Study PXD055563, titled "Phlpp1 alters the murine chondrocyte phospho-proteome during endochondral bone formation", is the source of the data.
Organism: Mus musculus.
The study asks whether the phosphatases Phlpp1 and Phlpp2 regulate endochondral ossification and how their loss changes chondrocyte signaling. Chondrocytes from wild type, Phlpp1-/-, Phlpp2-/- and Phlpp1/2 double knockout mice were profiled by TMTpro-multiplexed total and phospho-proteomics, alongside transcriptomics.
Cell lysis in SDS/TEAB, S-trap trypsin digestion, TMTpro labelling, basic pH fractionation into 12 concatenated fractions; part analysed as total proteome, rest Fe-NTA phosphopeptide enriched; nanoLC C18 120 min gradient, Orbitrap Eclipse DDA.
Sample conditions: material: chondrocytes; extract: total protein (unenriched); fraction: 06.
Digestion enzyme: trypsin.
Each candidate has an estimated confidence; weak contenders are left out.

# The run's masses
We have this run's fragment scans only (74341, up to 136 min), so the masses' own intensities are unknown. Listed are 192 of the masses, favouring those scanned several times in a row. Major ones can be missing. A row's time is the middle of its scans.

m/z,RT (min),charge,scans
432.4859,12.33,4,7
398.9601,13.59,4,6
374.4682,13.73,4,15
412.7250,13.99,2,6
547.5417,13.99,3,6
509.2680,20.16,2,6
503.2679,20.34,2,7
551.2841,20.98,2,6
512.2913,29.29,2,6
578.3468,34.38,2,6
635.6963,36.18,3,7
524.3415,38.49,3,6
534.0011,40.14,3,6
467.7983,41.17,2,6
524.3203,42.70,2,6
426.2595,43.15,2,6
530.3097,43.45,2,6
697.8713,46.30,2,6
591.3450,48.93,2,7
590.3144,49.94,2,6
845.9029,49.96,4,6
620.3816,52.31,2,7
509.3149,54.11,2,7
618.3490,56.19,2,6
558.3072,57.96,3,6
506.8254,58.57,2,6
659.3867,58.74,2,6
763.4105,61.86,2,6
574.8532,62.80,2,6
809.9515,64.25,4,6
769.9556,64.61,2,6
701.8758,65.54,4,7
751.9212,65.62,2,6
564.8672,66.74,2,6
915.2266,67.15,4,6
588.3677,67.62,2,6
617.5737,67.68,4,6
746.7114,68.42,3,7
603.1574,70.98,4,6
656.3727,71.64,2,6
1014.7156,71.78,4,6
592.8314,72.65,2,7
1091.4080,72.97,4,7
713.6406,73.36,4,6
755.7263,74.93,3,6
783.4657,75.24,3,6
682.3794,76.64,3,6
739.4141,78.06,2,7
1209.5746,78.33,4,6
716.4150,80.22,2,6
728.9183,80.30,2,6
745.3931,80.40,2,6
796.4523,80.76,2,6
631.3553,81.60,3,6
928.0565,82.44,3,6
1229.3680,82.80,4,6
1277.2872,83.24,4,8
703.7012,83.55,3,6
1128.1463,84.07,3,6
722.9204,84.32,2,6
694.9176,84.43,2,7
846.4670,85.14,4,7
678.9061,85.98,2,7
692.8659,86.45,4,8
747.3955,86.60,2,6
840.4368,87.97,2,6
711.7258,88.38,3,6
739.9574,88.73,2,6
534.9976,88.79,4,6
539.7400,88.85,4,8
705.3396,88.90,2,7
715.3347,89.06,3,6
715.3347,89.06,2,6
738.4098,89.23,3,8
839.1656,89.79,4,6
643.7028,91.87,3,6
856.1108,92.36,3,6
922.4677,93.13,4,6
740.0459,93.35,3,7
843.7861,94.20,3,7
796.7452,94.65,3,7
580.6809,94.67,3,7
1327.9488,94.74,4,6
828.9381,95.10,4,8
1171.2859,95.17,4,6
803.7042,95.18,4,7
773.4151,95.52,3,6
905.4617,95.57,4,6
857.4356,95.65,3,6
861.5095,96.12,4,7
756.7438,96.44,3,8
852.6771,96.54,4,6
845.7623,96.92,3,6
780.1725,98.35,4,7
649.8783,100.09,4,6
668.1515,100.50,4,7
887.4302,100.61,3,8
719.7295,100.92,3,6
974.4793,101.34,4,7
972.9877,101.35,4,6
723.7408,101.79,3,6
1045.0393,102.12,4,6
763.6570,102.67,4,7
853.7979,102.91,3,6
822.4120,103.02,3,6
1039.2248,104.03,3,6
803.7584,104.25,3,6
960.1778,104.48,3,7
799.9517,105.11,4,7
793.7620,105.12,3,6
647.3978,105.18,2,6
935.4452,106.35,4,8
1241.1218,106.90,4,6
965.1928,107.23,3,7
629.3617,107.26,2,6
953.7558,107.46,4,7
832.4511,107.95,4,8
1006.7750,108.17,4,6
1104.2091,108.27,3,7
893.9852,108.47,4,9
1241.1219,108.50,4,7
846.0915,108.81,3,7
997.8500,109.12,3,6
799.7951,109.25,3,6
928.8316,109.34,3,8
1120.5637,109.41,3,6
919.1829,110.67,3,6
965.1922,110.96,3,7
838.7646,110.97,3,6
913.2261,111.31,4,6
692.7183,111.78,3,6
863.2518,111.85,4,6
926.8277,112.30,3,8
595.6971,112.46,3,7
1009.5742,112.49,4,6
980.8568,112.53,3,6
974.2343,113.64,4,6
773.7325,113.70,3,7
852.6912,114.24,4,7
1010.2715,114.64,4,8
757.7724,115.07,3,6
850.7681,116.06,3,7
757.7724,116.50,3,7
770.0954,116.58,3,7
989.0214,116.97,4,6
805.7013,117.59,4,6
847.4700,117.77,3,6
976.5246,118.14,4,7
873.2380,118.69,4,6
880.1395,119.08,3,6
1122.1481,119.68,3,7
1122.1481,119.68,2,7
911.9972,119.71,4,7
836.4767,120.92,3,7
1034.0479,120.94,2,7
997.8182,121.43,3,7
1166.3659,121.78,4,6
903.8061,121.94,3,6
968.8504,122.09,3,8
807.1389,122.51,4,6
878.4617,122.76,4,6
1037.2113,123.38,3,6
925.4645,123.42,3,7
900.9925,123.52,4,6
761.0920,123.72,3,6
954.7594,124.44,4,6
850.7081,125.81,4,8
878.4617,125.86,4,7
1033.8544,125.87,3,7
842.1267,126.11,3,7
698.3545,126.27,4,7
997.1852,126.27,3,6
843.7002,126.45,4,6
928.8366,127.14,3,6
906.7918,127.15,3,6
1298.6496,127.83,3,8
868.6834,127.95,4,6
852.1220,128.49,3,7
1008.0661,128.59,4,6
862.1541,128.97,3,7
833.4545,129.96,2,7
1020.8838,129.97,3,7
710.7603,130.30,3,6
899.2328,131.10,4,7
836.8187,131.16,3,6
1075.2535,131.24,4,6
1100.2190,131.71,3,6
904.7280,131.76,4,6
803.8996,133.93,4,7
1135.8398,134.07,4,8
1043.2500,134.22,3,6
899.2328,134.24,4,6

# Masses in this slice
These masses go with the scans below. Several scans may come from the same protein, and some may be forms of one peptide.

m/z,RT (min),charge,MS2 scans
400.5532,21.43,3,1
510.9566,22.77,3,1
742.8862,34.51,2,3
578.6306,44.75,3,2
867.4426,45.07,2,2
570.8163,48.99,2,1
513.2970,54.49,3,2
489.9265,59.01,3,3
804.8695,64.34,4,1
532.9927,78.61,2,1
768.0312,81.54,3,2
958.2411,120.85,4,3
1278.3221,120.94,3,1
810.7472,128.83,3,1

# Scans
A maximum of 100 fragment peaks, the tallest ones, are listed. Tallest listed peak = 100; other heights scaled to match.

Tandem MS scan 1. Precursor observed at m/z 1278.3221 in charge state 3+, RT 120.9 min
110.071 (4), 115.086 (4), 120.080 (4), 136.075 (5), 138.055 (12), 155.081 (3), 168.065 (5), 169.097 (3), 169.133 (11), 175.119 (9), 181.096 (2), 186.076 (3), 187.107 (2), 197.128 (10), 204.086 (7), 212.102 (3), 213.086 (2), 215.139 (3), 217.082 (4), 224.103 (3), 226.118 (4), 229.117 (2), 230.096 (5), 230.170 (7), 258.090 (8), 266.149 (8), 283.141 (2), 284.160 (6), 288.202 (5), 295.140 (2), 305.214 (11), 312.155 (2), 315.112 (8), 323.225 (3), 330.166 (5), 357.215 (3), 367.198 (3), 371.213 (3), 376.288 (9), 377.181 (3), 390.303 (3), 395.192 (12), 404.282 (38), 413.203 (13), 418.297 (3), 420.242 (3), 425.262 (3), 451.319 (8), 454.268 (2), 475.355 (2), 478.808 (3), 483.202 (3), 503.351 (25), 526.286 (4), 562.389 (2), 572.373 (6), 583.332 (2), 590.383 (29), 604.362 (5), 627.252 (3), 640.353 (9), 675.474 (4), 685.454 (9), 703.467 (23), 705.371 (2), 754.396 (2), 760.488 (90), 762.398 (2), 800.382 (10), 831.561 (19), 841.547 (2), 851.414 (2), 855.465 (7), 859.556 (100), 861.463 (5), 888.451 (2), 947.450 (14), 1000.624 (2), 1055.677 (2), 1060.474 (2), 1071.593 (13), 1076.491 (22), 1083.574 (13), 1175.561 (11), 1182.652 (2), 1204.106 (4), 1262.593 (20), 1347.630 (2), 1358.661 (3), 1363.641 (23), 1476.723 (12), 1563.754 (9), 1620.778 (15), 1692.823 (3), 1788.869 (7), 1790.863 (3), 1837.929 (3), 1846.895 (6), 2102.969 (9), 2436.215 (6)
ID: [+304.2071]-VVSIGVPVSELLDDPC[+57.0215]GPAGSLTSVEFC[+57.0215]GGTHLR via the M+3 peak (confidence 99%)
Marked peaks: 110.071 -> immonium H, 120.080 -> immonium F, 155.081 -> internal GP, 169.097 -> internal PA, 169.133 -> internal VP-CO, 175.119 -> y1+, 187.107 -> internal VS, 197.128 -> internal VP, 213.086 -> internal DP, 215.139 -> internal LT, 217.082 -> internal SE, 226.118 -> internal GPA, 229.117 -> internal LD, 230.096 -> internal PC[+57.0215]-CO, 258.090 -> internal PC[+57.0215], 266.149 -> internal PVS-H2O, 283.141 -> internal GPAG, 284.160 -> internal PVS, 288.202 -> y2+, 305.214 -> intact tag, 312.155 -> internal SEL-H2O, 315.112 -> internal PC[+57.0215]G, 330.166 -> internal SEL, 357.215 -> internal VSIG, 376.288 -> a1+, 404.282 -> b1+, 413.203 -> internal PVSE, 425.262 -> y3+, 475.355 -> a2+, 483.202 -> internal PC[+57.0215]GPA, 503.351 -> b2+, 526.286 -> internal PVSEL, 562.389 -> a3+, 572.373 -> b3-H2O+, 583.332 -> y5+, 590.383 -> b3+, 640.353 -> y6+, 675.474 -> a4+, 685.454 -> b4-H2O+, 703.467 -> b4+, 760.488 -> b5+, 800.382 -> y7+, 831.561 -> a6+, 841.547 -> b6-H2O+, 859.556 -> b6+, 947.450 -> y8+, 1055.677 -> b8+, 1076.491 -> y9+, 1175.561 -> y10+, 1262.593 -> y11+, 1363.641 -> y12+, 1476.723 -> y13+, 1563.754 -> y14+, 1620.778 -> y15+, 1788.869 -> y17+, 2102.969 -> y20+

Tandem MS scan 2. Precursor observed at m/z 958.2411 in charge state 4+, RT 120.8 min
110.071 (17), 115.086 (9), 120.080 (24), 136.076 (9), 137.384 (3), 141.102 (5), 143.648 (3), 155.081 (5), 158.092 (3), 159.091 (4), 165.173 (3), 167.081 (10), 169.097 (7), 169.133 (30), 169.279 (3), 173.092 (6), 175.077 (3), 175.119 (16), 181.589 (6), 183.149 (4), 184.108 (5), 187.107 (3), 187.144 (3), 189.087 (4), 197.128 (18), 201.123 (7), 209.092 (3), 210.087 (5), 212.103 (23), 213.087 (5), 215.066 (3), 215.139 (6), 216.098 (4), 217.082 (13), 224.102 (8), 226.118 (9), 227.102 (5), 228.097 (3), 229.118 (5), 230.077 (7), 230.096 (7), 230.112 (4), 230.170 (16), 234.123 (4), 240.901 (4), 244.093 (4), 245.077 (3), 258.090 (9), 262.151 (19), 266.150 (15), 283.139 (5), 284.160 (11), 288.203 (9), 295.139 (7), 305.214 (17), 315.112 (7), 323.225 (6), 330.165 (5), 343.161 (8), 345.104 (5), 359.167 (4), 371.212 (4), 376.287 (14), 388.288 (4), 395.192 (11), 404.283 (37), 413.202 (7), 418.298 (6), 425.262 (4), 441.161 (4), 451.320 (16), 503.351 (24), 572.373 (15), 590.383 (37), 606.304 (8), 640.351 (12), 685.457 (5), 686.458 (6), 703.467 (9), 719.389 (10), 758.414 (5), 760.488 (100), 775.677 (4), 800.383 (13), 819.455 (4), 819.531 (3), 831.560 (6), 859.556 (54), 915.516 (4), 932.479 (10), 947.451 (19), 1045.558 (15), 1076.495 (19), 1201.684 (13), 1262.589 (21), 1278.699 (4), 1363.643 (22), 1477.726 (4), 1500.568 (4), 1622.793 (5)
ID: [+304.2071]-VVSIGVPVSELLDDPC[+57.0215]GPAGSLTSVEFC[+57.0215]GGTHLR (confidence 90%)
Marked peaks: 110.071 -> immonium H, 120.080 -> immonium F, 141.102 -> internal PA-CO, 155.081 -> internal GP, 158.092 -> y1-NH3+, 169.097 -> internal PA, 169.133 -> internal VP-CO, 175.119 -> y1+, 187.107 -> internal VS, 187.144 -> internal LT-CO, 189.087 -> internal TS, 197.128 -> internal VP, 201.123 -> internal SI, 213.087 -> internal DP, 215.139 -> internal LT, 216.098 -> internal AGS, 217.082 -> internal SE, 226.118 -> internal GPA, 229.118 -> internal LD, 230.096 -> internal PC[+57.0215]-CO, 258.090 -> internal PC[+57.0215], 266.150 -> internal PVS-H2O, 283.139 -> internal GPAG, 284.160 -> internal PVS, 288.203 -> y2+, 305.214 -> intact tag, 315.112 -> internal PC[+57.0215]G, 330.165 -> internal SEL, 376.287 -> a1+, 404.283 -> b1+, 413.202 -> internal PVSE, 425.262 -> y3+, 503.351 -> b2+, 572.373 -> b3-H2O+, 590.383 -> b3+, 640.351 -> y6+, 685.457 -> b4-H2O+, 703.467 -> b4+, 760.488 -> b5+, 800.383 -> y7+, 831.560 -> a6+, 859.556 -> b6+, 947.451 -> y8+, 1076.495 -> y9+, 1262.589 -> y11+, 1363.643 -> y12+

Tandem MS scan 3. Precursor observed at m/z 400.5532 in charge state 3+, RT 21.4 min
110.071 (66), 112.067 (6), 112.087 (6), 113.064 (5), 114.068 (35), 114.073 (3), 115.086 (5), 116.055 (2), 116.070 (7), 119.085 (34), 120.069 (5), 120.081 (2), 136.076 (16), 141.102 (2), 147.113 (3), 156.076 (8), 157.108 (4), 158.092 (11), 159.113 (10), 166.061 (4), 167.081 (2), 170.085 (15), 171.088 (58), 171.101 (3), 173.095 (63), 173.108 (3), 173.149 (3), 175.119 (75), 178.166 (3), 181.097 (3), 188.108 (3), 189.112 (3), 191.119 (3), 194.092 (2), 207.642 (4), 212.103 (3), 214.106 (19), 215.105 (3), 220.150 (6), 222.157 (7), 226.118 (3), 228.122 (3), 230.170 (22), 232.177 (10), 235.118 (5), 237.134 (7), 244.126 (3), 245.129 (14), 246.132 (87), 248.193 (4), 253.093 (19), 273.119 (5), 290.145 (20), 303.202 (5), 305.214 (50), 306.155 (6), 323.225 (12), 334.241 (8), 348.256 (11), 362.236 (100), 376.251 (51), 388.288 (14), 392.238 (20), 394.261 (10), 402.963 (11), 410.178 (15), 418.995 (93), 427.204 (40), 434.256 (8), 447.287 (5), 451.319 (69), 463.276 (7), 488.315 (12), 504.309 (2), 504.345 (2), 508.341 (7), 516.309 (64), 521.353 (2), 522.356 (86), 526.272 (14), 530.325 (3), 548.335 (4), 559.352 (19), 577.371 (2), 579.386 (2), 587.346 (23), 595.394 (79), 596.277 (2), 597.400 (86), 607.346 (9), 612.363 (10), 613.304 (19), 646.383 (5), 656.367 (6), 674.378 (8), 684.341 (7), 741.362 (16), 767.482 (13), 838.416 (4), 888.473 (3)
ID: [+304.2071]-GPGASVHDR (confidence 99%)
Marked peaks: 110.071 -> immonium H, 112.087 -> immonium R-NH3, 157.108 -> y1-H2O+, 158.092 -> y1-NH3+, 175.119 -> y1+, 214.106 -> y3++, 226.118 -> internal PGA, 273.119 -> y2-NH3+, 290.145 -> y2+, 305.214 -> intact tag, 334.241 -> a1+, 362.236 -> b1+, 410.178 -> y3-NH3+, 427.204 -> y3+, 488.315 -> a3+, 516.309 -> b3+, 526.272 -> y4+, 559.352 -> a4+, 587.346 -> b4+, 596.277 -> y5-NH3+, 613.304 -> y5+, 646.383 -> a5+, 656.367 -> b5-H2O+, 674.378 -> b5+, 684.341 -> y6+, 741.362 -> y7+, 838.416 -> y8+

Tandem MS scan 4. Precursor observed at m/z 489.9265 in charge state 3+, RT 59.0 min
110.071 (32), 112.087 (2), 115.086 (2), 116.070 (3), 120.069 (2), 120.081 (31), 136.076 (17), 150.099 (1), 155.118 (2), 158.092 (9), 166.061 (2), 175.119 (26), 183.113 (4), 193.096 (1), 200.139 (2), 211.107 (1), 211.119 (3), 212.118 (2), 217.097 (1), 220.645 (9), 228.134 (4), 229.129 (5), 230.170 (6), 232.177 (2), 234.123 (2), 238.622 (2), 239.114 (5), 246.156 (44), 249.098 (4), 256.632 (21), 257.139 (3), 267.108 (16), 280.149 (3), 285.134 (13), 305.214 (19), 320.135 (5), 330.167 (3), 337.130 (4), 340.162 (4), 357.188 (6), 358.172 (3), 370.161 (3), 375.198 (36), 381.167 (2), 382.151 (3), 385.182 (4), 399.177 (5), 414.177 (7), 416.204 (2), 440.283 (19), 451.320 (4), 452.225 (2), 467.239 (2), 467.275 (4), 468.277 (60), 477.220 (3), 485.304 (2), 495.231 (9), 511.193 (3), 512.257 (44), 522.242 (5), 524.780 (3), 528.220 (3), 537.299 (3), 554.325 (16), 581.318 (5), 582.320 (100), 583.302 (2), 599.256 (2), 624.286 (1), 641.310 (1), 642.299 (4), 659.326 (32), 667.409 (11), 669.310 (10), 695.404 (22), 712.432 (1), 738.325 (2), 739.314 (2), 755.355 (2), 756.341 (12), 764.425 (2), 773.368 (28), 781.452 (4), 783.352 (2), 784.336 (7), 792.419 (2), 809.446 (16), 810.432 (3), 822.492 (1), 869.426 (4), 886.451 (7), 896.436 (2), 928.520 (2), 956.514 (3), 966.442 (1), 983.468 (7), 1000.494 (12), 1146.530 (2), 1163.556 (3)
ID: [+304.2071]-YNLNFHEAR (confidence 99%)
Marked peaks: 110.071 -> immonium H, 112.087 -> immonium R-NH3, 120.081 -> immonium F, 136.076 -> immonium Y, 158.092 -> y1-NH3+, 175.119 -> y1+, 200.139 -> internal NL-CO, 228.134 -> internal NL, 229.129 -> y2-NH3+, 239.114 -> internal HE-CO, 246.156 -> y2+, 249.098 -> internal HE-H2O, 256.632 -> y4++, 257.139 -> internal FH-CO, 267.108 -> internal HE, 285.134 -> internal FH, 305.214 -> intact tag, 330.167 -> y5++, 357.188 -> y3-H2O+, 358.172 -> y3-NH3+, 375.198 -> y3+, 399.177 -> internal NFH, 414.177 -> internal FHE, 440.283 -> a1+, 468.277 -> b1+, 495.231 -> y4-NH3+, 512.257 -> y4+, 528.220 -> internal NFHE, 554.325 -> a2+, 582.320 -> b2+, 641.310 -> y5-H2O+, 642.299 -> y5-NH3+, 659.326 -> y5+, 667.409 -> a3+, 695.404 -> b3+, 755.355 -> y6-H2O+, 756.341 -> y6-NH3+, 773.368 -> y6+, 781.452 -> a4+, 792.419 -> b4-NH3+, 809.446 -> b4+, 869.426 -> y7-NH3+, 886.451 -> y7+, 928.520 -> a5+, 956.514 -> b5+, 983.468 -> y8-NH3+, 1000.494 -> y8+

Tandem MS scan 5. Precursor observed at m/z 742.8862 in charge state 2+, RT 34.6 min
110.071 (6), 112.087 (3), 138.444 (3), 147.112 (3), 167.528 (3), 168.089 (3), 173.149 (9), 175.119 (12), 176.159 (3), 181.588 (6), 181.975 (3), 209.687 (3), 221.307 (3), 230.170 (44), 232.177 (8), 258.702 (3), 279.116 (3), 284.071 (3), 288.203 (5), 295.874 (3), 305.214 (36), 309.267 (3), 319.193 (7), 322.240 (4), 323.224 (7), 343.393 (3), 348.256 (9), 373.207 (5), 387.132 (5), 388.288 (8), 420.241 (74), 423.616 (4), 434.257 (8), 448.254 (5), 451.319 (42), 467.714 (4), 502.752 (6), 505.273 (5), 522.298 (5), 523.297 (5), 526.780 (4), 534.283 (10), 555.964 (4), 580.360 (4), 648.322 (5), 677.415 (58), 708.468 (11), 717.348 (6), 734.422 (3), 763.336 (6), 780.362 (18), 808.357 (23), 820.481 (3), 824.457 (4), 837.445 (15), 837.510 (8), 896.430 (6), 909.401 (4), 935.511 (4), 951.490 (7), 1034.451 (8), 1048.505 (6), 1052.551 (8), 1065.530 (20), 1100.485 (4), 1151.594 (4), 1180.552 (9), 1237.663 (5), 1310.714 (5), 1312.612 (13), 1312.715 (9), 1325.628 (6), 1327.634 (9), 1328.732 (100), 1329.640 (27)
ID: [+304.2071]-N[+0.9840]NNC[+57.0215]PEK[+304.2071] (confidence 99%)
Marked peaks: 305.214 -> intact tag, 387.132 -> internal C[+57.0215]PE, 420.241 -> b1+, 451.319 -> y1+, 534.283 -> b2+, 580.360 -> y2+, 648.322 -> b3+, 677.415 -> y3+, 780.362 -> a4+, 808.357 -> b4+, 837.445 -> y4+, 951.490 -> y5+, 1034.451 -> b6+, 1048.505 -> y6-NH3+, 1065.530 -> y6+

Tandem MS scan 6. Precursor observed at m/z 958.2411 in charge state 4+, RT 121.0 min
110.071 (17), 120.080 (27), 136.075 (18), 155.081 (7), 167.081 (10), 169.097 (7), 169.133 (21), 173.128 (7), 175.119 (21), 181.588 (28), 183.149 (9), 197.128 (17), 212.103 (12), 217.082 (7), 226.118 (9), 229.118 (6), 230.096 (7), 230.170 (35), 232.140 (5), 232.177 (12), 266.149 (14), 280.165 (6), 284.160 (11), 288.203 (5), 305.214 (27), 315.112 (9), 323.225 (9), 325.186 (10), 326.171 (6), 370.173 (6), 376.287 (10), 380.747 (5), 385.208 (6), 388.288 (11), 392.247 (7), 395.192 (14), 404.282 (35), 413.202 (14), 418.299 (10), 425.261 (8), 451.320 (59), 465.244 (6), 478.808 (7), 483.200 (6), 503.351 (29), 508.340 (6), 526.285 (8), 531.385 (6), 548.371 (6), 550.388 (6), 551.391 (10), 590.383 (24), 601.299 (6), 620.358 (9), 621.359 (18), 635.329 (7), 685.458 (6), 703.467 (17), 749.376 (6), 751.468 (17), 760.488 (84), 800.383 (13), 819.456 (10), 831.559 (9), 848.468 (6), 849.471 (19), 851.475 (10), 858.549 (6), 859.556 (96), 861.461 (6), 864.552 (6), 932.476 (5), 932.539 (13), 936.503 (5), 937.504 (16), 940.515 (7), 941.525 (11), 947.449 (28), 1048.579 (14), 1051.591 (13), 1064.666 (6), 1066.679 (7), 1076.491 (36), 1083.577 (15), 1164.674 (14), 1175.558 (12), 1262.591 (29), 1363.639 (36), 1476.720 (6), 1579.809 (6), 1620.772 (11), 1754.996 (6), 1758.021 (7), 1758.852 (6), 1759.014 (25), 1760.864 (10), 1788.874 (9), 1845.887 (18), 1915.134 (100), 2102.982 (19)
The same precursor as scan 2 and at about the same time. Recurring here: that scan's y1+, y2+, y3+, y7+, y8+, y9+, y11+ and y12+.
ID: [+304.2071]-VVSIGVPVSELLDDPC[+57.0215]GPAGSLTSVEFC[+57.0215]GGTHLR (confidence 99%)
Marked peaks: 110.071 -> immonium H, 120.080 -> immonium F, 175.119 -> y1+, 226.118 -> internal GPA, 266.149 -> internal PVS-H2O, 284.160 -> internal PVS, 288.203 -> y2+, 305.214 -> intact tag, 315.112 -> internal PC[+57.0215]G, 376.287 -> a1+, 404.282 -> b1+, 413.202 -> internal PVSE, 425.261 -> y3+, 483.200 -> internal PC[+57.0215]GPA, 503.351 -> b2+, 526.285 -> internal PVSEL, 590.383 -> b3+, 685.458 -> b4-H2O+, 703.467 -> b4+, 760.488 -> b5+, 800.383 -> y7+, 831.559 -> a6+, 859.556 -> b6+, 947.449 -> y8+, 1076.491 -> y9+, 1175.558 -> y10+, 1262.591 -> y11+, 1363.639 -> y12+, 1476.720 -> y13+, 1620.772 -> y15+, 1788.874 -> y17+, 1845.887 -> y18+, 2102.982 -> y20+

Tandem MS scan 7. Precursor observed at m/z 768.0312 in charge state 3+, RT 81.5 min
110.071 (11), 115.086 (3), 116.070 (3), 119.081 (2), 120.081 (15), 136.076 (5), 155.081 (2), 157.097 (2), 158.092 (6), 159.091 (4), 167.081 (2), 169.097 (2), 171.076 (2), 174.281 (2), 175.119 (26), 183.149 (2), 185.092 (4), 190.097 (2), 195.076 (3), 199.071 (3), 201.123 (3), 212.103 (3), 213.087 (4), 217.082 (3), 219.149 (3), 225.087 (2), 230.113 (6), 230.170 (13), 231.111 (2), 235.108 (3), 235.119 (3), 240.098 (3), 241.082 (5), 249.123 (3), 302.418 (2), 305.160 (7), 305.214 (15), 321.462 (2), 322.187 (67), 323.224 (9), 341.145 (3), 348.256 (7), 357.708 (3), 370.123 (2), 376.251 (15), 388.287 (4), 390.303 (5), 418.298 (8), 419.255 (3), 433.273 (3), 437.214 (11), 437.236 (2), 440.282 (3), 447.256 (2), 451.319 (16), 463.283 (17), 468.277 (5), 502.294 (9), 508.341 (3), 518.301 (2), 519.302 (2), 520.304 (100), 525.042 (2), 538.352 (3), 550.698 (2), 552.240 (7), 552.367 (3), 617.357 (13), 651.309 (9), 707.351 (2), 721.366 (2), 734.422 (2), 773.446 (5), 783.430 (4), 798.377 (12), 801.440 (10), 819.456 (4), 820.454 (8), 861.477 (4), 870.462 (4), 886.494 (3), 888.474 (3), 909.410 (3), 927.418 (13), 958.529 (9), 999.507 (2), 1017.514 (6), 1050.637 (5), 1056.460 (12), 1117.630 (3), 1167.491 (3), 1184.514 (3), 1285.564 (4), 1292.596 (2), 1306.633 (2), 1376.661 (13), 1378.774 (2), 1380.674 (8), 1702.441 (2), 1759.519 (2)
ID: [+304.2071]-ASGPPSSETQEEFVDDFR (confidence 99%)
Marked peaks: 120.081 -> immonium F, 155.081 -> internal GP, 157.097 -> internal PS-CO, 158.092 -> y1-NH3+, 167.081 -> internal PS-H2O, 175.119 -> y1+, 185.092 -> internal PS, 199.071 -> internal SE-H2O, 212.103 -> internal TQ-H2O, 217.082 -> internal SE, 230.113 -> internal TQ, 305.160 -> y2-NH3+, 305.214 -> intact tag, 322.187 -> y2+, 348.256 -> a1+, 376.251 -> b1+, 437.214 -> y3+, 463.283 -> b2+, 502.294 -> b3-H2O+, 520.304 -> b3+, 552.240 -> y4+, 617.357 -> b4+, 651.309 -> y5+, 773.446 -> a6+, 783.430 -> b6-H2O+, 798.377 -> y6+, 801.440 -> b6+, 870.462 -> b7-H2O+, 888.474 -> b7+, 909.410 -> y7-H2O+, 927.418 -> y7+, 999.507 -> b8-H2O+, 1017.514 -> b8+, 1056.460 -> y8+, 1167.491 -> y9-NH3+, 1184.514 -> y9+, 1285.564 -> y10+

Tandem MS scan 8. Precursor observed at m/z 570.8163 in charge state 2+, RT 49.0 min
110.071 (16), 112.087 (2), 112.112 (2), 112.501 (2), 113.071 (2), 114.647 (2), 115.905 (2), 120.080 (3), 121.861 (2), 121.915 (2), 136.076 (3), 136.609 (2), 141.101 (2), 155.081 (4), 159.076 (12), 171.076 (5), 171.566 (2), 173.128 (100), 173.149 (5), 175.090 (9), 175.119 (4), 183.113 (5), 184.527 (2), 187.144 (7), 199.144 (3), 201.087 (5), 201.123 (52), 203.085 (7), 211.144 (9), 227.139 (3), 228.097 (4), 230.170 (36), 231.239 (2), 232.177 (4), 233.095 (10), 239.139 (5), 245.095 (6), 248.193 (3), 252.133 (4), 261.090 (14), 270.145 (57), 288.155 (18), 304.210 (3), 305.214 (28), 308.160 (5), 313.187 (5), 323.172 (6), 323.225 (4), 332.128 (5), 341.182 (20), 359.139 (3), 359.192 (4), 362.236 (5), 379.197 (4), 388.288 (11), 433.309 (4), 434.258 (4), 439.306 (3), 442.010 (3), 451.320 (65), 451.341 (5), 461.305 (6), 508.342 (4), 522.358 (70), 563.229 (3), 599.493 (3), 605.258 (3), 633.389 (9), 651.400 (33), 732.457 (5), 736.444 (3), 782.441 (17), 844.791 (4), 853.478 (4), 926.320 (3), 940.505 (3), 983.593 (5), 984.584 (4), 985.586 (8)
ID: SLSAMEAK[+304.2071] (confidence 99%)
Marked peaks: 159.076 -> internal SA, 173.128 -> a2+, 175.090 -> internal AM-CO, 183.113 -> b2-H2O+, 201.087 -> internal EA, 201.123 -> b2+, 203.085 -> internal AM, 233.095 -> internal ME-CO, 261.090 -> internal ME, 270.145 -> b3-H2O+, 288.155 -> b3+, 305.214 -> intact tag, 332.128 -> internal AME, 341.182 -> b4-H2O+, 359.192 -> b4+, 433.309 -> y1-H2O+, 451.320 -> y1+, 522.358 -> y2+, 633.389 -> y3-H2O+, 651.400 -> y3+, 782.441 -> y4+, 853.478 -> y5+, 940.505 -> y6+

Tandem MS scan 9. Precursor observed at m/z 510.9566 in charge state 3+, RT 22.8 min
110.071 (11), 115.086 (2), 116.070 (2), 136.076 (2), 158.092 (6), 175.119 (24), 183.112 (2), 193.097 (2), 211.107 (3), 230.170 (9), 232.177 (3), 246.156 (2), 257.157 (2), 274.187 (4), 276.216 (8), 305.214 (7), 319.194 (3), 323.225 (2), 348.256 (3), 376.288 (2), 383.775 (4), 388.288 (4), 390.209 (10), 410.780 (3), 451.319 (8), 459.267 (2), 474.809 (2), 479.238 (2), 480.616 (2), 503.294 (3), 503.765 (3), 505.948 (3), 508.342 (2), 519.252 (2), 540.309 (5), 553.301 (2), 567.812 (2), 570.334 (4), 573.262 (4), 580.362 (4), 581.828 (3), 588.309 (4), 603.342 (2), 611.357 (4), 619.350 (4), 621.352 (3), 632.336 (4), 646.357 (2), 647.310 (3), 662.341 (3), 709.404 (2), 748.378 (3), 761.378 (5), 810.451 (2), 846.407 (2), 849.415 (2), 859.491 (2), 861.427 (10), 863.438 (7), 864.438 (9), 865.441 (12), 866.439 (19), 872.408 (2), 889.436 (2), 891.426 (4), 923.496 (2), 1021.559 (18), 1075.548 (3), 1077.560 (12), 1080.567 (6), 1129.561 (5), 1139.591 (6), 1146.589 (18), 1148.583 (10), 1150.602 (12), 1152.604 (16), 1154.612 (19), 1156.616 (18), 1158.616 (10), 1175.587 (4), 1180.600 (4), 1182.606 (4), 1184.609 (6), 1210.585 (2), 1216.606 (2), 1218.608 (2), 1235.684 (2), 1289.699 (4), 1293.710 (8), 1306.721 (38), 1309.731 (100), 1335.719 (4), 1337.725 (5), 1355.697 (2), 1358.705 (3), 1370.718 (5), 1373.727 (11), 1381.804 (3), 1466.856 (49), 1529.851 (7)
ID: [+304.2071]-M[+15.9949]K[+304.2071]QEGSAR (confidence 90%)
Marked peaks: 158.092 -> y1-NH3+, 175.119 -> y1+, 246.156 -> y2+, 305.214 -> intact tag, 390.209 -> y4+, 519.252 -> y5+, 540.309 -> y7++, 647.310 -> y6+

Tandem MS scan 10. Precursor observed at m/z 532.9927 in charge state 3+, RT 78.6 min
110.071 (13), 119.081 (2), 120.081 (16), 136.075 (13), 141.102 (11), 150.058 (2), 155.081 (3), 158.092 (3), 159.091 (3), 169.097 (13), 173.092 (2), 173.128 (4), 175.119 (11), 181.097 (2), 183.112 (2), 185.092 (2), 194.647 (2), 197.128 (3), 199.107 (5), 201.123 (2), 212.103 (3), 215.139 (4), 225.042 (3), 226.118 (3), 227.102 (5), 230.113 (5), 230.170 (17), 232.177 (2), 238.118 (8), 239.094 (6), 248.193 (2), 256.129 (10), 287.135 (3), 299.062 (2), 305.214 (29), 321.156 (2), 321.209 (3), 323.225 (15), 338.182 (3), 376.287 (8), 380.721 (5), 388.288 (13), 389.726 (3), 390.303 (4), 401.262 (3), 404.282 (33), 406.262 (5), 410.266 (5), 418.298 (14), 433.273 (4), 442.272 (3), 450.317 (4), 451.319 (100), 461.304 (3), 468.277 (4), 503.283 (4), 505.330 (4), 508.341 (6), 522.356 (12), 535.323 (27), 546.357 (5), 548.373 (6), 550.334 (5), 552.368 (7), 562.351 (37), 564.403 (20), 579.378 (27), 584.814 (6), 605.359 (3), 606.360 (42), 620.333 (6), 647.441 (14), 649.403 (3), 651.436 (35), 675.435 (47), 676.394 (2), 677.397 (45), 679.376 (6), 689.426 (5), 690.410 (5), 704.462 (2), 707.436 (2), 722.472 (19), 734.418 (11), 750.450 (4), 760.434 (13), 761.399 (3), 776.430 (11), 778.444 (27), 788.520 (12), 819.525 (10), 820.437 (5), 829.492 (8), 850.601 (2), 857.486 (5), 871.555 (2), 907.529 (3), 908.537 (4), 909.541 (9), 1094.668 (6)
ID: [+304.2071]-VMAATPASLK[+304.2071] (confidence 99%)
Marked peaks: 141.102 -> internal PA-CO, 155.081 -> internal AT-H2O, 169.097 -> internal PA, 173.092 -> internal AT, 173.128 -> internal SL-CO, 181.097 -> internal TP-H2O, 183.112 -> internal SL-H2O, 199.107 -> internal TP, 201.123 -> internal SL, 238.118 -> internal PAS-H2O, 256.129 -> internal PAS, 305.214 -> intact tag, 376.287 -> a1+, 401.262 -> y5-H2O++, 404.282 -> b1+, 410.266 -> y5++, 451.319 -> y1+, 535.323 -> b2+, 564.403 -> y2+, 606.360 -> b3+, 649.403 -> a4+, 651.436 -> y3+, 677.397 -> b4+, 704.462 -> y4-H2O+, 722.472 -> y4+, 750.450 -> a5+, 760.434 -> b5-H2O+, 778.444 -> b5+, 819.525 -> y5+, 857.486 -> b6-H2O+
Probable co-eluting peptide: [+304.2071]-VTGIITQGAK[+304.2071] (3+, m/z 532.67): 505.330 -> b2+, 522.356 -> y2+, 562.351 -> b3+, 579.378 -> y3+, 675.435 -> b4+, 707.436 -> y4+, 788.520 -> b5+

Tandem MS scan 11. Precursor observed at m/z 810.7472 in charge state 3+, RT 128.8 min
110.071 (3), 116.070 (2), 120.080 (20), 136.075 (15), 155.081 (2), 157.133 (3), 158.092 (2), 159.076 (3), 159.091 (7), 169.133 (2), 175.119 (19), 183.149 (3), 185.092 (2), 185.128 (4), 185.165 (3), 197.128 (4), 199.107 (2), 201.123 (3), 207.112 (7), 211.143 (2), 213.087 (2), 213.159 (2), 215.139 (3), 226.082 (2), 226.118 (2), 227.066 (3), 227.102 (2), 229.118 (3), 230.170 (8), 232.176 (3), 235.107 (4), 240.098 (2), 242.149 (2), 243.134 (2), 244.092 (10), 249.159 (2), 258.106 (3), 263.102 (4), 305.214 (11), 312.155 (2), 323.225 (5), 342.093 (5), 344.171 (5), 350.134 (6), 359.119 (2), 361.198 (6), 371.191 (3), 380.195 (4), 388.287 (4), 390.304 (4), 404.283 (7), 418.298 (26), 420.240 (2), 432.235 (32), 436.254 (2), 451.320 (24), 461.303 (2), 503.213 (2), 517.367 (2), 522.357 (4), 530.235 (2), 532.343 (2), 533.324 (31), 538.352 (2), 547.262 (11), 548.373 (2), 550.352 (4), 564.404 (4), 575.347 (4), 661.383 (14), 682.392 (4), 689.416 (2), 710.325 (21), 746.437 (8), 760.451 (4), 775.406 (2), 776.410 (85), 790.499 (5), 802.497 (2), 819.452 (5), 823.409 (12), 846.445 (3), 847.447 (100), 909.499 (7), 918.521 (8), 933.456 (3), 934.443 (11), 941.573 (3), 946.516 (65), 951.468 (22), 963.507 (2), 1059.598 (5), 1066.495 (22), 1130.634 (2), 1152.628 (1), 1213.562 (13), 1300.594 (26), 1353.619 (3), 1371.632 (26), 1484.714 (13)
ID: [+304.2071]-LDQDAVIASFDQLYDAWR (confidence 99%)
Marked peaks: 120.080 -> immonium F, 136.075 -> immonium Y, 157.133 -> internal IA-CO, 158.092 -> y1-NH3+, 159.076 -> internal AS, 159.091 -> immonium W, 175.119 -> y1+, 185.128 -> internal IA, 185.165 -> internal VI-CO, 207.112 -> internal SF-CO, 213.159 -> internal VI, 235.107 -> internal SF, 242.149 -> internal QL, 244.092 -> internal DQ, 263.102 -> internal FD, 305.214 -> intact tag, 344.171 -> y2-NH3+, 350.134 -> internal SFD, 359.119 -> internal DQD, 361.198 -> y2+, 390.304 -> a1+, 418.298 -> b1+, 432.235 -> y3+, 530.235 -> y4-NH3+, 533.324 -> b2+, 547.262 -> y4+, 661.383 -> b3+, 710.325 -> y5+, 776.410 -> b4+, 819.452 -> a5+, 823.409 -> y6+, 847.447 -> b5+, 918.521 -> a6+, 933.456 -> y7-H2O+, 934.443 -> y7-NH3+, 946.516 -> b6+, 951.468 -> y7+, 1059.598 -> b7+, 1066.495 -> y8+, 1130.634 -> b8+, 1213.562 -> y9+, 1300.594 -> y10+, 1353.619 -> y11-H2O+, 1371.632 -> y11+, 1484.714 -> y12+

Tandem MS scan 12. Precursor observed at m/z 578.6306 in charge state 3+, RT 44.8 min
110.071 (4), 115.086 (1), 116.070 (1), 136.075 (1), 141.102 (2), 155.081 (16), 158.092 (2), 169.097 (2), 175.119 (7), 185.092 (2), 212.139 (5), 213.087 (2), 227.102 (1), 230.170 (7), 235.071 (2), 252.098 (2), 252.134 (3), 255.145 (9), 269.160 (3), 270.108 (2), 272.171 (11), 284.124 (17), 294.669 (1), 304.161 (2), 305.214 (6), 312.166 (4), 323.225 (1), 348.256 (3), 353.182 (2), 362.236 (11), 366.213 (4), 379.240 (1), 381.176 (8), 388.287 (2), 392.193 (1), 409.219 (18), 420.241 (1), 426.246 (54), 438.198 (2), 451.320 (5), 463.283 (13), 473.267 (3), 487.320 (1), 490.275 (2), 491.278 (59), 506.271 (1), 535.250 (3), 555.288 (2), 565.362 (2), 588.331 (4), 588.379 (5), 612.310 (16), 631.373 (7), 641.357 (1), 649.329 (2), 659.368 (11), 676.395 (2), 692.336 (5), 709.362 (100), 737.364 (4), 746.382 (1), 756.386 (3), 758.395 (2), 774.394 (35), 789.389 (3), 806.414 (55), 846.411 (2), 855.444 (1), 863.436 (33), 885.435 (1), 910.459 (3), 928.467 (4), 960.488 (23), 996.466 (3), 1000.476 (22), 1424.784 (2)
ID: [+304.2071]-GEPADPGPPGEPGPR (confidence 99%)
Marked peaks: 141.102 -> internal PA-CO, 155.081 -> internal PG, 158.092 -> y1-NH3+, 169.097 -> internal PA, 175.119 -> y1+, 185.092 -> internal DP-CO, 213.087 -> internal DP, 227.102 -> internal EP, 252.134 -> internal PGP, 255.145 -> y2-NH3+, 270.108 -> internal DPG, 272.171 -> y2+, 284.124 -> internal PAD, 305.214 -> intact tag, 312.166 -> y3-NH3+, 362.236 -> b1+, 381.176 -> internal PADP, 409.219 -> y4-NH3+, 426.246 -> y4+, 438.198 -> internal PADPG, 463.283 -> a2+, 473.267 -> b2-H2O+, 491.278 -> b2+, 535.250 -> internal PADPGP, 555.288 -> y5+, 588.331 -> b3+, 612.310 -> y6+, 631.373 -> a4+, 641.357 -> b4-H2O+, 659.368 -> b4+, 692.336 -> y7-NH3+, 709.362 -> y7+, 756.386 -> b5-H2O+, 774.394 -> b5+, 789.389 -> y8-NH3+, 806.414 -> y8+, 846.411 -> y9-NH3+, 863.436 -> y9+, 910.459 -> b7-H2O+, 928.467 -> b7+, 960.488 -> y10+

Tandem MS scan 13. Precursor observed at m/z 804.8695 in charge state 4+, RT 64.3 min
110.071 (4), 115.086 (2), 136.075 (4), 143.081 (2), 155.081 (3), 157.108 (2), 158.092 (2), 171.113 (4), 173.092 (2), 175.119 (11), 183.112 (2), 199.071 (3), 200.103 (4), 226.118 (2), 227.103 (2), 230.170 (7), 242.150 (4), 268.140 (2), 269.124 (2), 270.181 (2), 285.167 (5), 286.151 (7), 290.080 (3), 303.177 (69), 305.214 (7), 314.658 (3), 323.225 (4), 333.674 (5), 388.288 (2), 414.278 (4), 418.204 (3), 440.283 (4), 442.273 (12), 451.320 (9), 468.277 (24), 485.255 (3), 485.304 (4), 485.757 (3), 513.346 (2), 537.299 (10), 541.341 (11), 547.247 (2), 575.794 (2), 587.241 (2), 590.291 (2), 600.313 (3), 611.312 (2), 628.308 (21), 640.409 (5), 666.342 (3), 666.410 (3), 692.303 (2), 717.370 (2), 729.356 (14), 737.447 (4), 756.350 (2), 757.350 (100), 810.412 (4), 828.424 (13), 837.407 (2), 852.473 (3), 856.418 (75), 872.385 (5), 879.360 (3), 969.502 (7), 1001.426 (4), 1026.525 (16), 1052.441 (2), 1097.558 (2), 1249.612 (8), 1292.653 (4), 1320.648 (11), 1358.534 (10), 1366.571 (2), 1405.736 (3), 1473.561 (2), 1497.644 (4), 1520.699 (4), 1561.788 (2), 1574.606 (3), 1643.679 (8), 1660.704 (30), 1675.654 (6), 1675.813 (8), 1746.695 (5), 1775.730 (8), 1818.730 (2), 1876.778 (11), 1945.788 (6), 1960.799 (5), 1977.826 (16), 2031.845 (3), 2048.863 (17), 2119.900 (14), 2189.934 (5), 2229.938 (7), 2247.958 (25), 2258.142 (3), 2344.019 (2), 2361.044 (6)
ID: [+304.2071]-YC[+57.0215]EVLGAAATTDYNNNHEGREEDQR (confidence 99%)
Marked peaks: 110.071 -> immonium H, 115.086 -> internal AA-CO, 136.075 -> immonium Y, 143.081 -> internal AA, 155.081 -> internal AT-H2O, 157.108 -> y1-H2O+, 158.092 -> y1-NH3+, 171.113 -> internal LG, 173.092 -> internal AT, 175.119 -> y1+, 200.103 -> internal GAA, 242.150 -> internal LGA, 270.181 -> internal VLG, 285.167 -> y2-H2O+, 286.151 -> y2-NH3+, 290.080 -> internal C[+57.0215]E, 303.177 -> y2+, 305.214 -> intact tag, 418.204 -> y3+, 440.283 -> a1+, 468.277 -> b1+, 547.247 -> y4+, 600.313 -> a2+, 628.308 -> b2+, 692.303 -> y11++, 729.356 -> a3+, 757.350 -> b3+, 828.424 -> a4+, 856.418 -> b4+, 872.385 -> y7-NH3+, 879.360 -> y14-H2O++, 969.502 -> b5+, 1001.426 -> y8-NH3+, 1026.525 -> b6+, 1097.558 -> b7+, 1366.571 -> y11-NH3+, 1497.644 -> y12+, 1643.679 -> y13-NH3+, 1660.704 -> y13+, 1775.730 -> y14+, 1876.778 -> y15+, 1960.799 -> y16-NH3+, 1977.826 -> y16+, 2031.845 -> y17-NH3+, 2048.863 -> y17+, 2119.900 -> y18+, 2229.938 -> y20-H2O+, 2247.958 -> y20+, 2344.019 -> y21-NH3+, 2361.044 -> y21+

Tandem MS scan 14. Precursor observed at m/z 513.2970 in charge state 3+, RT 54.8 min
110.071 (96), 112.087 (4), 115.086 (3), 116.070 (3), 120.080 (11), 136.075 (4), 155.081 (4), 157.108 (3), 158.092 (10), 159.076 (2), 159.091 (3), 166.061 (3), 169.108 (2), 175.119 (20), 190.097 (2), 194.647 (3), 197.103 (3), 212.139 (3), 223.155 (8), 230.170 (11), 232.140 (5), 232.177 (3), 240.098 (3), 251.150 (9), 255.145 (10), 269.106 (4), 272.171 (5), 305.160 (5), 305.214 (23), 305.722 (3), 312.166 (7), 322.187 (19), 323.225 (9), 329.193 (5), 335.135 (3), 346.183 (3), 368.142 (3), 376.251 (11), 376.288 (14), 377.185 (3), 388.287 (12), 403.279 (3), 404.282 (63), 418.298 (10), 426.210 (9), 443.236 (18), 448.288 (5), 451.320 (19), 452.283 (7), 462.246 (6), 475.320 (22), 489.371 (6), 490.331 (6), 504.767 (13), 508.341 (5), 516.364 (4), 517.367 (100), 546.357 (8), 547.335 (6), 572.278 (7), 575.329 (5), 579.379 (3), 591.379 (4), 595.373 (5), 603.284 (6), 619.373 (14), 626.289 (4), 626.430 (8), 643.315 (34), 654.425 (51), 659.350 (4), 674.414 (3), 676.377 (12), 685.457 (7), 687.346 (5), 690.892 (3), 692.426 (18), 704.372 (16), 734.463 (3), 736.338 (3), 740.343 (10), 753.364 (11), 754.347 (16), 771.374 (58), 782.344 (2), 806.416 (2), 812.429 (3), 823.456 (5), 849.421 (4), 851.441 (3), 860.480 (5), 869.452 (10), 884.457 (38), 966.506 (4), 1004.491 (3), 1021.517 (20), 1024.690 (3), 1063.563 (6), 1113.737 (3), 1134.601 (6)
ID: [+304.2071]-VIHIQAENGPR (confidence 99%)
Marked peaks: 110.071 -> immonium H, 112.087 -> immonium R-NH3, 155.081 -> internal GP, 157.108 -> y1-H2O+, 158.092 -> y1-NH3+, 175.119 -> y1+, 223.155 -> internal IH-CO, 251.150 -> internal IH, 255.145 -> y2-NH3+, 272.171 -> y2+, 305.214 -> intact tag, 312.166 -> y3-NH3+, 329.193 -> y3+, 376.288 -> a1+, 377.185 -> y7-H2O++, 404.282 -> b1+, 426.210 -> y4-NH3+, 443.236 -> y4+, 448.288 -> b5++, 489.371 -> a2+, 517.367 -> b2+, 572.278 -> y5+, 626.289 -> y6-NH3+, 626.430 -> a3+, 643.315 -> y6+, 654.425 -> b3+, 753.364 -> y7-H2O+, 754.347 -> y7-NH3+, 771.374 -> y7+, 884.457 -> y8+, 1004.491 -> y9-NH3+, 1021.517 -> y9+, 1134.601 -> y10+

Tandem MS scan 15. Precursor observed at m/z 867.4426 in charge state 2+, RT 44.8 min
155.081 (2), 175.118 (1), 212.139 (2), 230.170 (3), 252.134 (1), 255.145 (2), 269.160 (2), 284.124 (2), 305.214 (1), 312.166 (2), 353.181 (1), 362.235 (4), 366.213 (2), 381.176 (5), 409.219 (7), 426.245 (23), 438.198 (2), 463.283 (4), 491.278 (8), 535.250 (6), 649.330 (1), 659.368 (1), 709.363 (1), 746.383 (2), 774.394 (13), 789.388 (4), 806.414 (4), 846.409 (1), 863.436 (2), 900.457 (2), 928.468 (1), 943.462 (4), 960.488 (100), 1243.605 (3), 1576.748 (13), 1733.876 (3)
Same neutral mass as scan 12, in a different charge state and at about the same time. Shared peaks include that scan's b5+, b7+, y1+, y4+, y7+, y8+, y9+ and y10+.
ID: [+304.2071]-GEPADPGPPGEPGPR (confidence 99%)
Marked peaks: 155.081 -> internal PG, 175.118 -> y1+, 252.134 -> internal PGP, 255.145 -> y2-NH3+, 284.124 -> internal PAD, 305.214 -> intact tag, 312.166 -> y3-NH3+, 362.235 -> b1+, 381.176 -> internal PADP, 409.219 -> y4-NH3+, 426.245 -> y4+, 438.198 -> internal PADPG, 463.283 -> a2+, 491.278 -> b2+, 535.250 -> internal PADPGP, 659.368 -> b4+, 709.363 -> y7+, 774.394 -> b5+, 789.388 -> y8-NH3+, 806.414 -> y8+, 846.409 -> y9-NH3+, 863.436 -> y9+, 928.468 -> b7+, 943.462 -> y10-NH3+, 960.488 -> y10+, 1243.605 -> y13+, 1733.876 -> precursor+

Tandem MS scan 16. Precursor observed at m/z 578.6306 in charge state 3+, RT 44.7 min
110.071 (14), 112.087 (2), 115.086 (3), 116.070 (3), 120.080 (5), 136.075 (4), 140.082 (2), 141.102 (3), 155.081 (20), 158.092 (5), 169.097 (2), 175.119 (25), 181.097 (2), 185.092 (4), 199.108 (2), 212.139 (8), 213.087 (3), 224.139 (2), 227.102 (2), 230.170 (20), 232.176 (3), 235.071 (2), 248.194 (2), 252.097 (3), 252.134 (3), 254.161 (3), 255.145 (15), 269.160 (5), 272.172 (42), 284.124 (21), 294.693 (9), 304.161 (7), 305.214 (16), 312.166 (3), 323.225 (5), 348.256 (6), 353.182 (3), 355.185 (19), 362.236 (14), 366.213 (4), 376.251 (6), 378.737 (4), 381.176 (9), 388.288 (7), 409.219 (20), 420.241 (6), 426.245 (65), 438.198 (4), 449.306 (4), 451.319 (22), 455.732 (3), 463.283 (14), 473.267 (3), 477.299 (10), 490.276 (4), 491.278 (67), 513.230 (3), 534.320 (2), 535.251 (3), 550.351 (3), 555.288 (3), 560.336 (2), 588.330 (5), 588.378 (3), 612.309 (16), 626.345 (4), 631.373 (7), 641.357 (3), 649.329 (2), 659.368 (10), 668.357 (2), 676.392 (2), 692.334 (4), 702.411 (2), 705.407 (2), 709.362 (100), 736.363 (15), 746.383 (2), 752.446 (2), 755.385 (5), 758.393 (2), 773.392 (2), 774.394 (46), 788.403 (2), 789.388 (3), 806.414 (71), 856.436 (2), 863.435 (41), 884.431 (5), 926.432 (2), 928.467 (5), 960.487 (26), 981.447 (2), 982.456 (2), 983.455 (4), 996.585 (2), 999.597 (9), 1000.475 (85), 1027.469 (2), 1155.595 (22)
The same precursor as scan 12 and at about the same time. Recurring here: scan 12's y2+, y4+, y5+, y6+, y7+, y8+, y9+ and y10+.
ID: [+304.2071]-GEPADPGPPGEPGPR (confidence 99%)
Marked peaks: 112.087 -> immonium R-NH3, 141.102 -> internal PA-CO, 155.081 -> internal PG, 158.092 -> y1-NH3+, 169.097 -> internal PA, 175.119 -> y1+, 185.092 -> internal DP-CO, 199.108 -> internal EP-CO, 213.087 -> internal DP, 227.102 -> internal EP, 252.134 -> internal PGP, 254.161 -> y2-H2O+, 255.145 -> y2-NH3+, 272.172 -> y2+, 284.124 -> internal PAD, 305.214 -> intact tag, 312.166 -> y3-NH3+, 355.185 -> y7++, 362.236 -> b1+, 381.176 -> internal PADP, 409.219 -> y4-NH3+, 426.245 -> y4+, 438.198 -> internal PADPG, 463.283 -> a2+, 473.267 -> b2-H2O+, 491.278 -> b2+, 535.251 -> internal PADPGP, 555.288 -> y5+, 560.336 -> a3+, 588.330 -> b3+, 612.309 -> y6+, 631.373 -> a4+, 641.357 -> b4-H2O+, 659.368 -> b4+, 692.334 -> y7-NH3+, 709.362 -> y7+, 774.394 -> b5+, 788.403 -> y8-H2O+, 789.388 -> y8-NH3+, 806.414 -> y8+, 863.435 -> y9+, 928.467 -> b7+, 960.487 -> y10+

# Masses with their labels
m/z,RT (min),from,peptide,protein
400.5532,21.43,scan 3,[+304.2071]-GPGASVHDR,Bag6
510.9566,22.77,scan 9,[+304.2071]-M[+15.9949]K[+304.2071]QEGSAR,Psmd3
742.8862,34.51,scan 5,[+304.2071]-N[+0.9840]NNC[+57.0215]PEK[+304.2071],Col6a2
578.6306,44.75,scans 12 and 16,[+304.2071]-GEPADPGPPGEPGPR,Col6a2
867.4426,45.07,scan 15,[+304.2071]-GEPADPGPPGEPGPR,Col6a2
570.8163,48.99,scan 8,SLSAMEAK[+304.2071],Aars1
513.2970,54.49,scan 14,[+304.2071]-VIHIQAENGPR,Hapln1
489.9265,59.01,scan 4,[+304.2071]-YNLNFHEAR,Hapln1
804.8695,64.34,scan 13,[+304.2071]-YC[+57.0215]EVLGAAATTDYNNNHEGREEDQR,Bag6
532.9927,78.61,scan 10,[+304.2071]-VMAATPASLK[+304.2071],Clip1
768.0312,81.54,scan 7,[+304.2071]-ASGPPSSETQEEFVDDFR,Clip1
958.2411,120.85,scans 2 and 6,[+304.2071]-VVSIGVPVSELLDDPC[+57.0215]GPAGSLTSVEFC[+57.0215]GGTHLR,Aars1
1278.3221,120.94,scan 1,[+304.2071]-VVSIGVPVSELLDDPC[+57.0215]GPAGSLTSVEFC[+57.0215]GGTHLR via the M+3 peak,Aars1
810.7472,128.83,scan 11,[+304.2071]-LDQDAVIASFDQLYDAWR,Hapln1

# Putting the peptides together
- Scans 1, 2, 6 and 8: 2 peptides of Alanine--tRNA ligase, cytoplasmic (Aars1, Q8BGQ7). These scans cover residues 696-729 and 773-780 of its 968 residues.
- Scans 3 and 13: 2 peptides of Large proline-rich protein BAG6 (Bag6, Q9Z1R2). These scans cover residues 119-127 and 298-322 of its 1154 residues.
- Scans 4, 11 and 14: 3 peptides of Hyaluronan and proteoglycan link protein 1 (Hapln1, Q9QUP5). These scans cover residues 31-41, 172-180 and 184-201 of its 356 residues.
- Scans 5, 12, 15 and 16: 2 peptides of Collagen alpha-2(VI) chain (Col6a2, Q02788). These scans cover residues 49-55 and 570-584 of its 1034 residues.
- Scans 7 and 10: 2 peptides of CAP-Gly domain-containing linker protein 1 (Clip1, Q922J3). These scans cover residues 42-59 and 298-307 of its 1391 residues.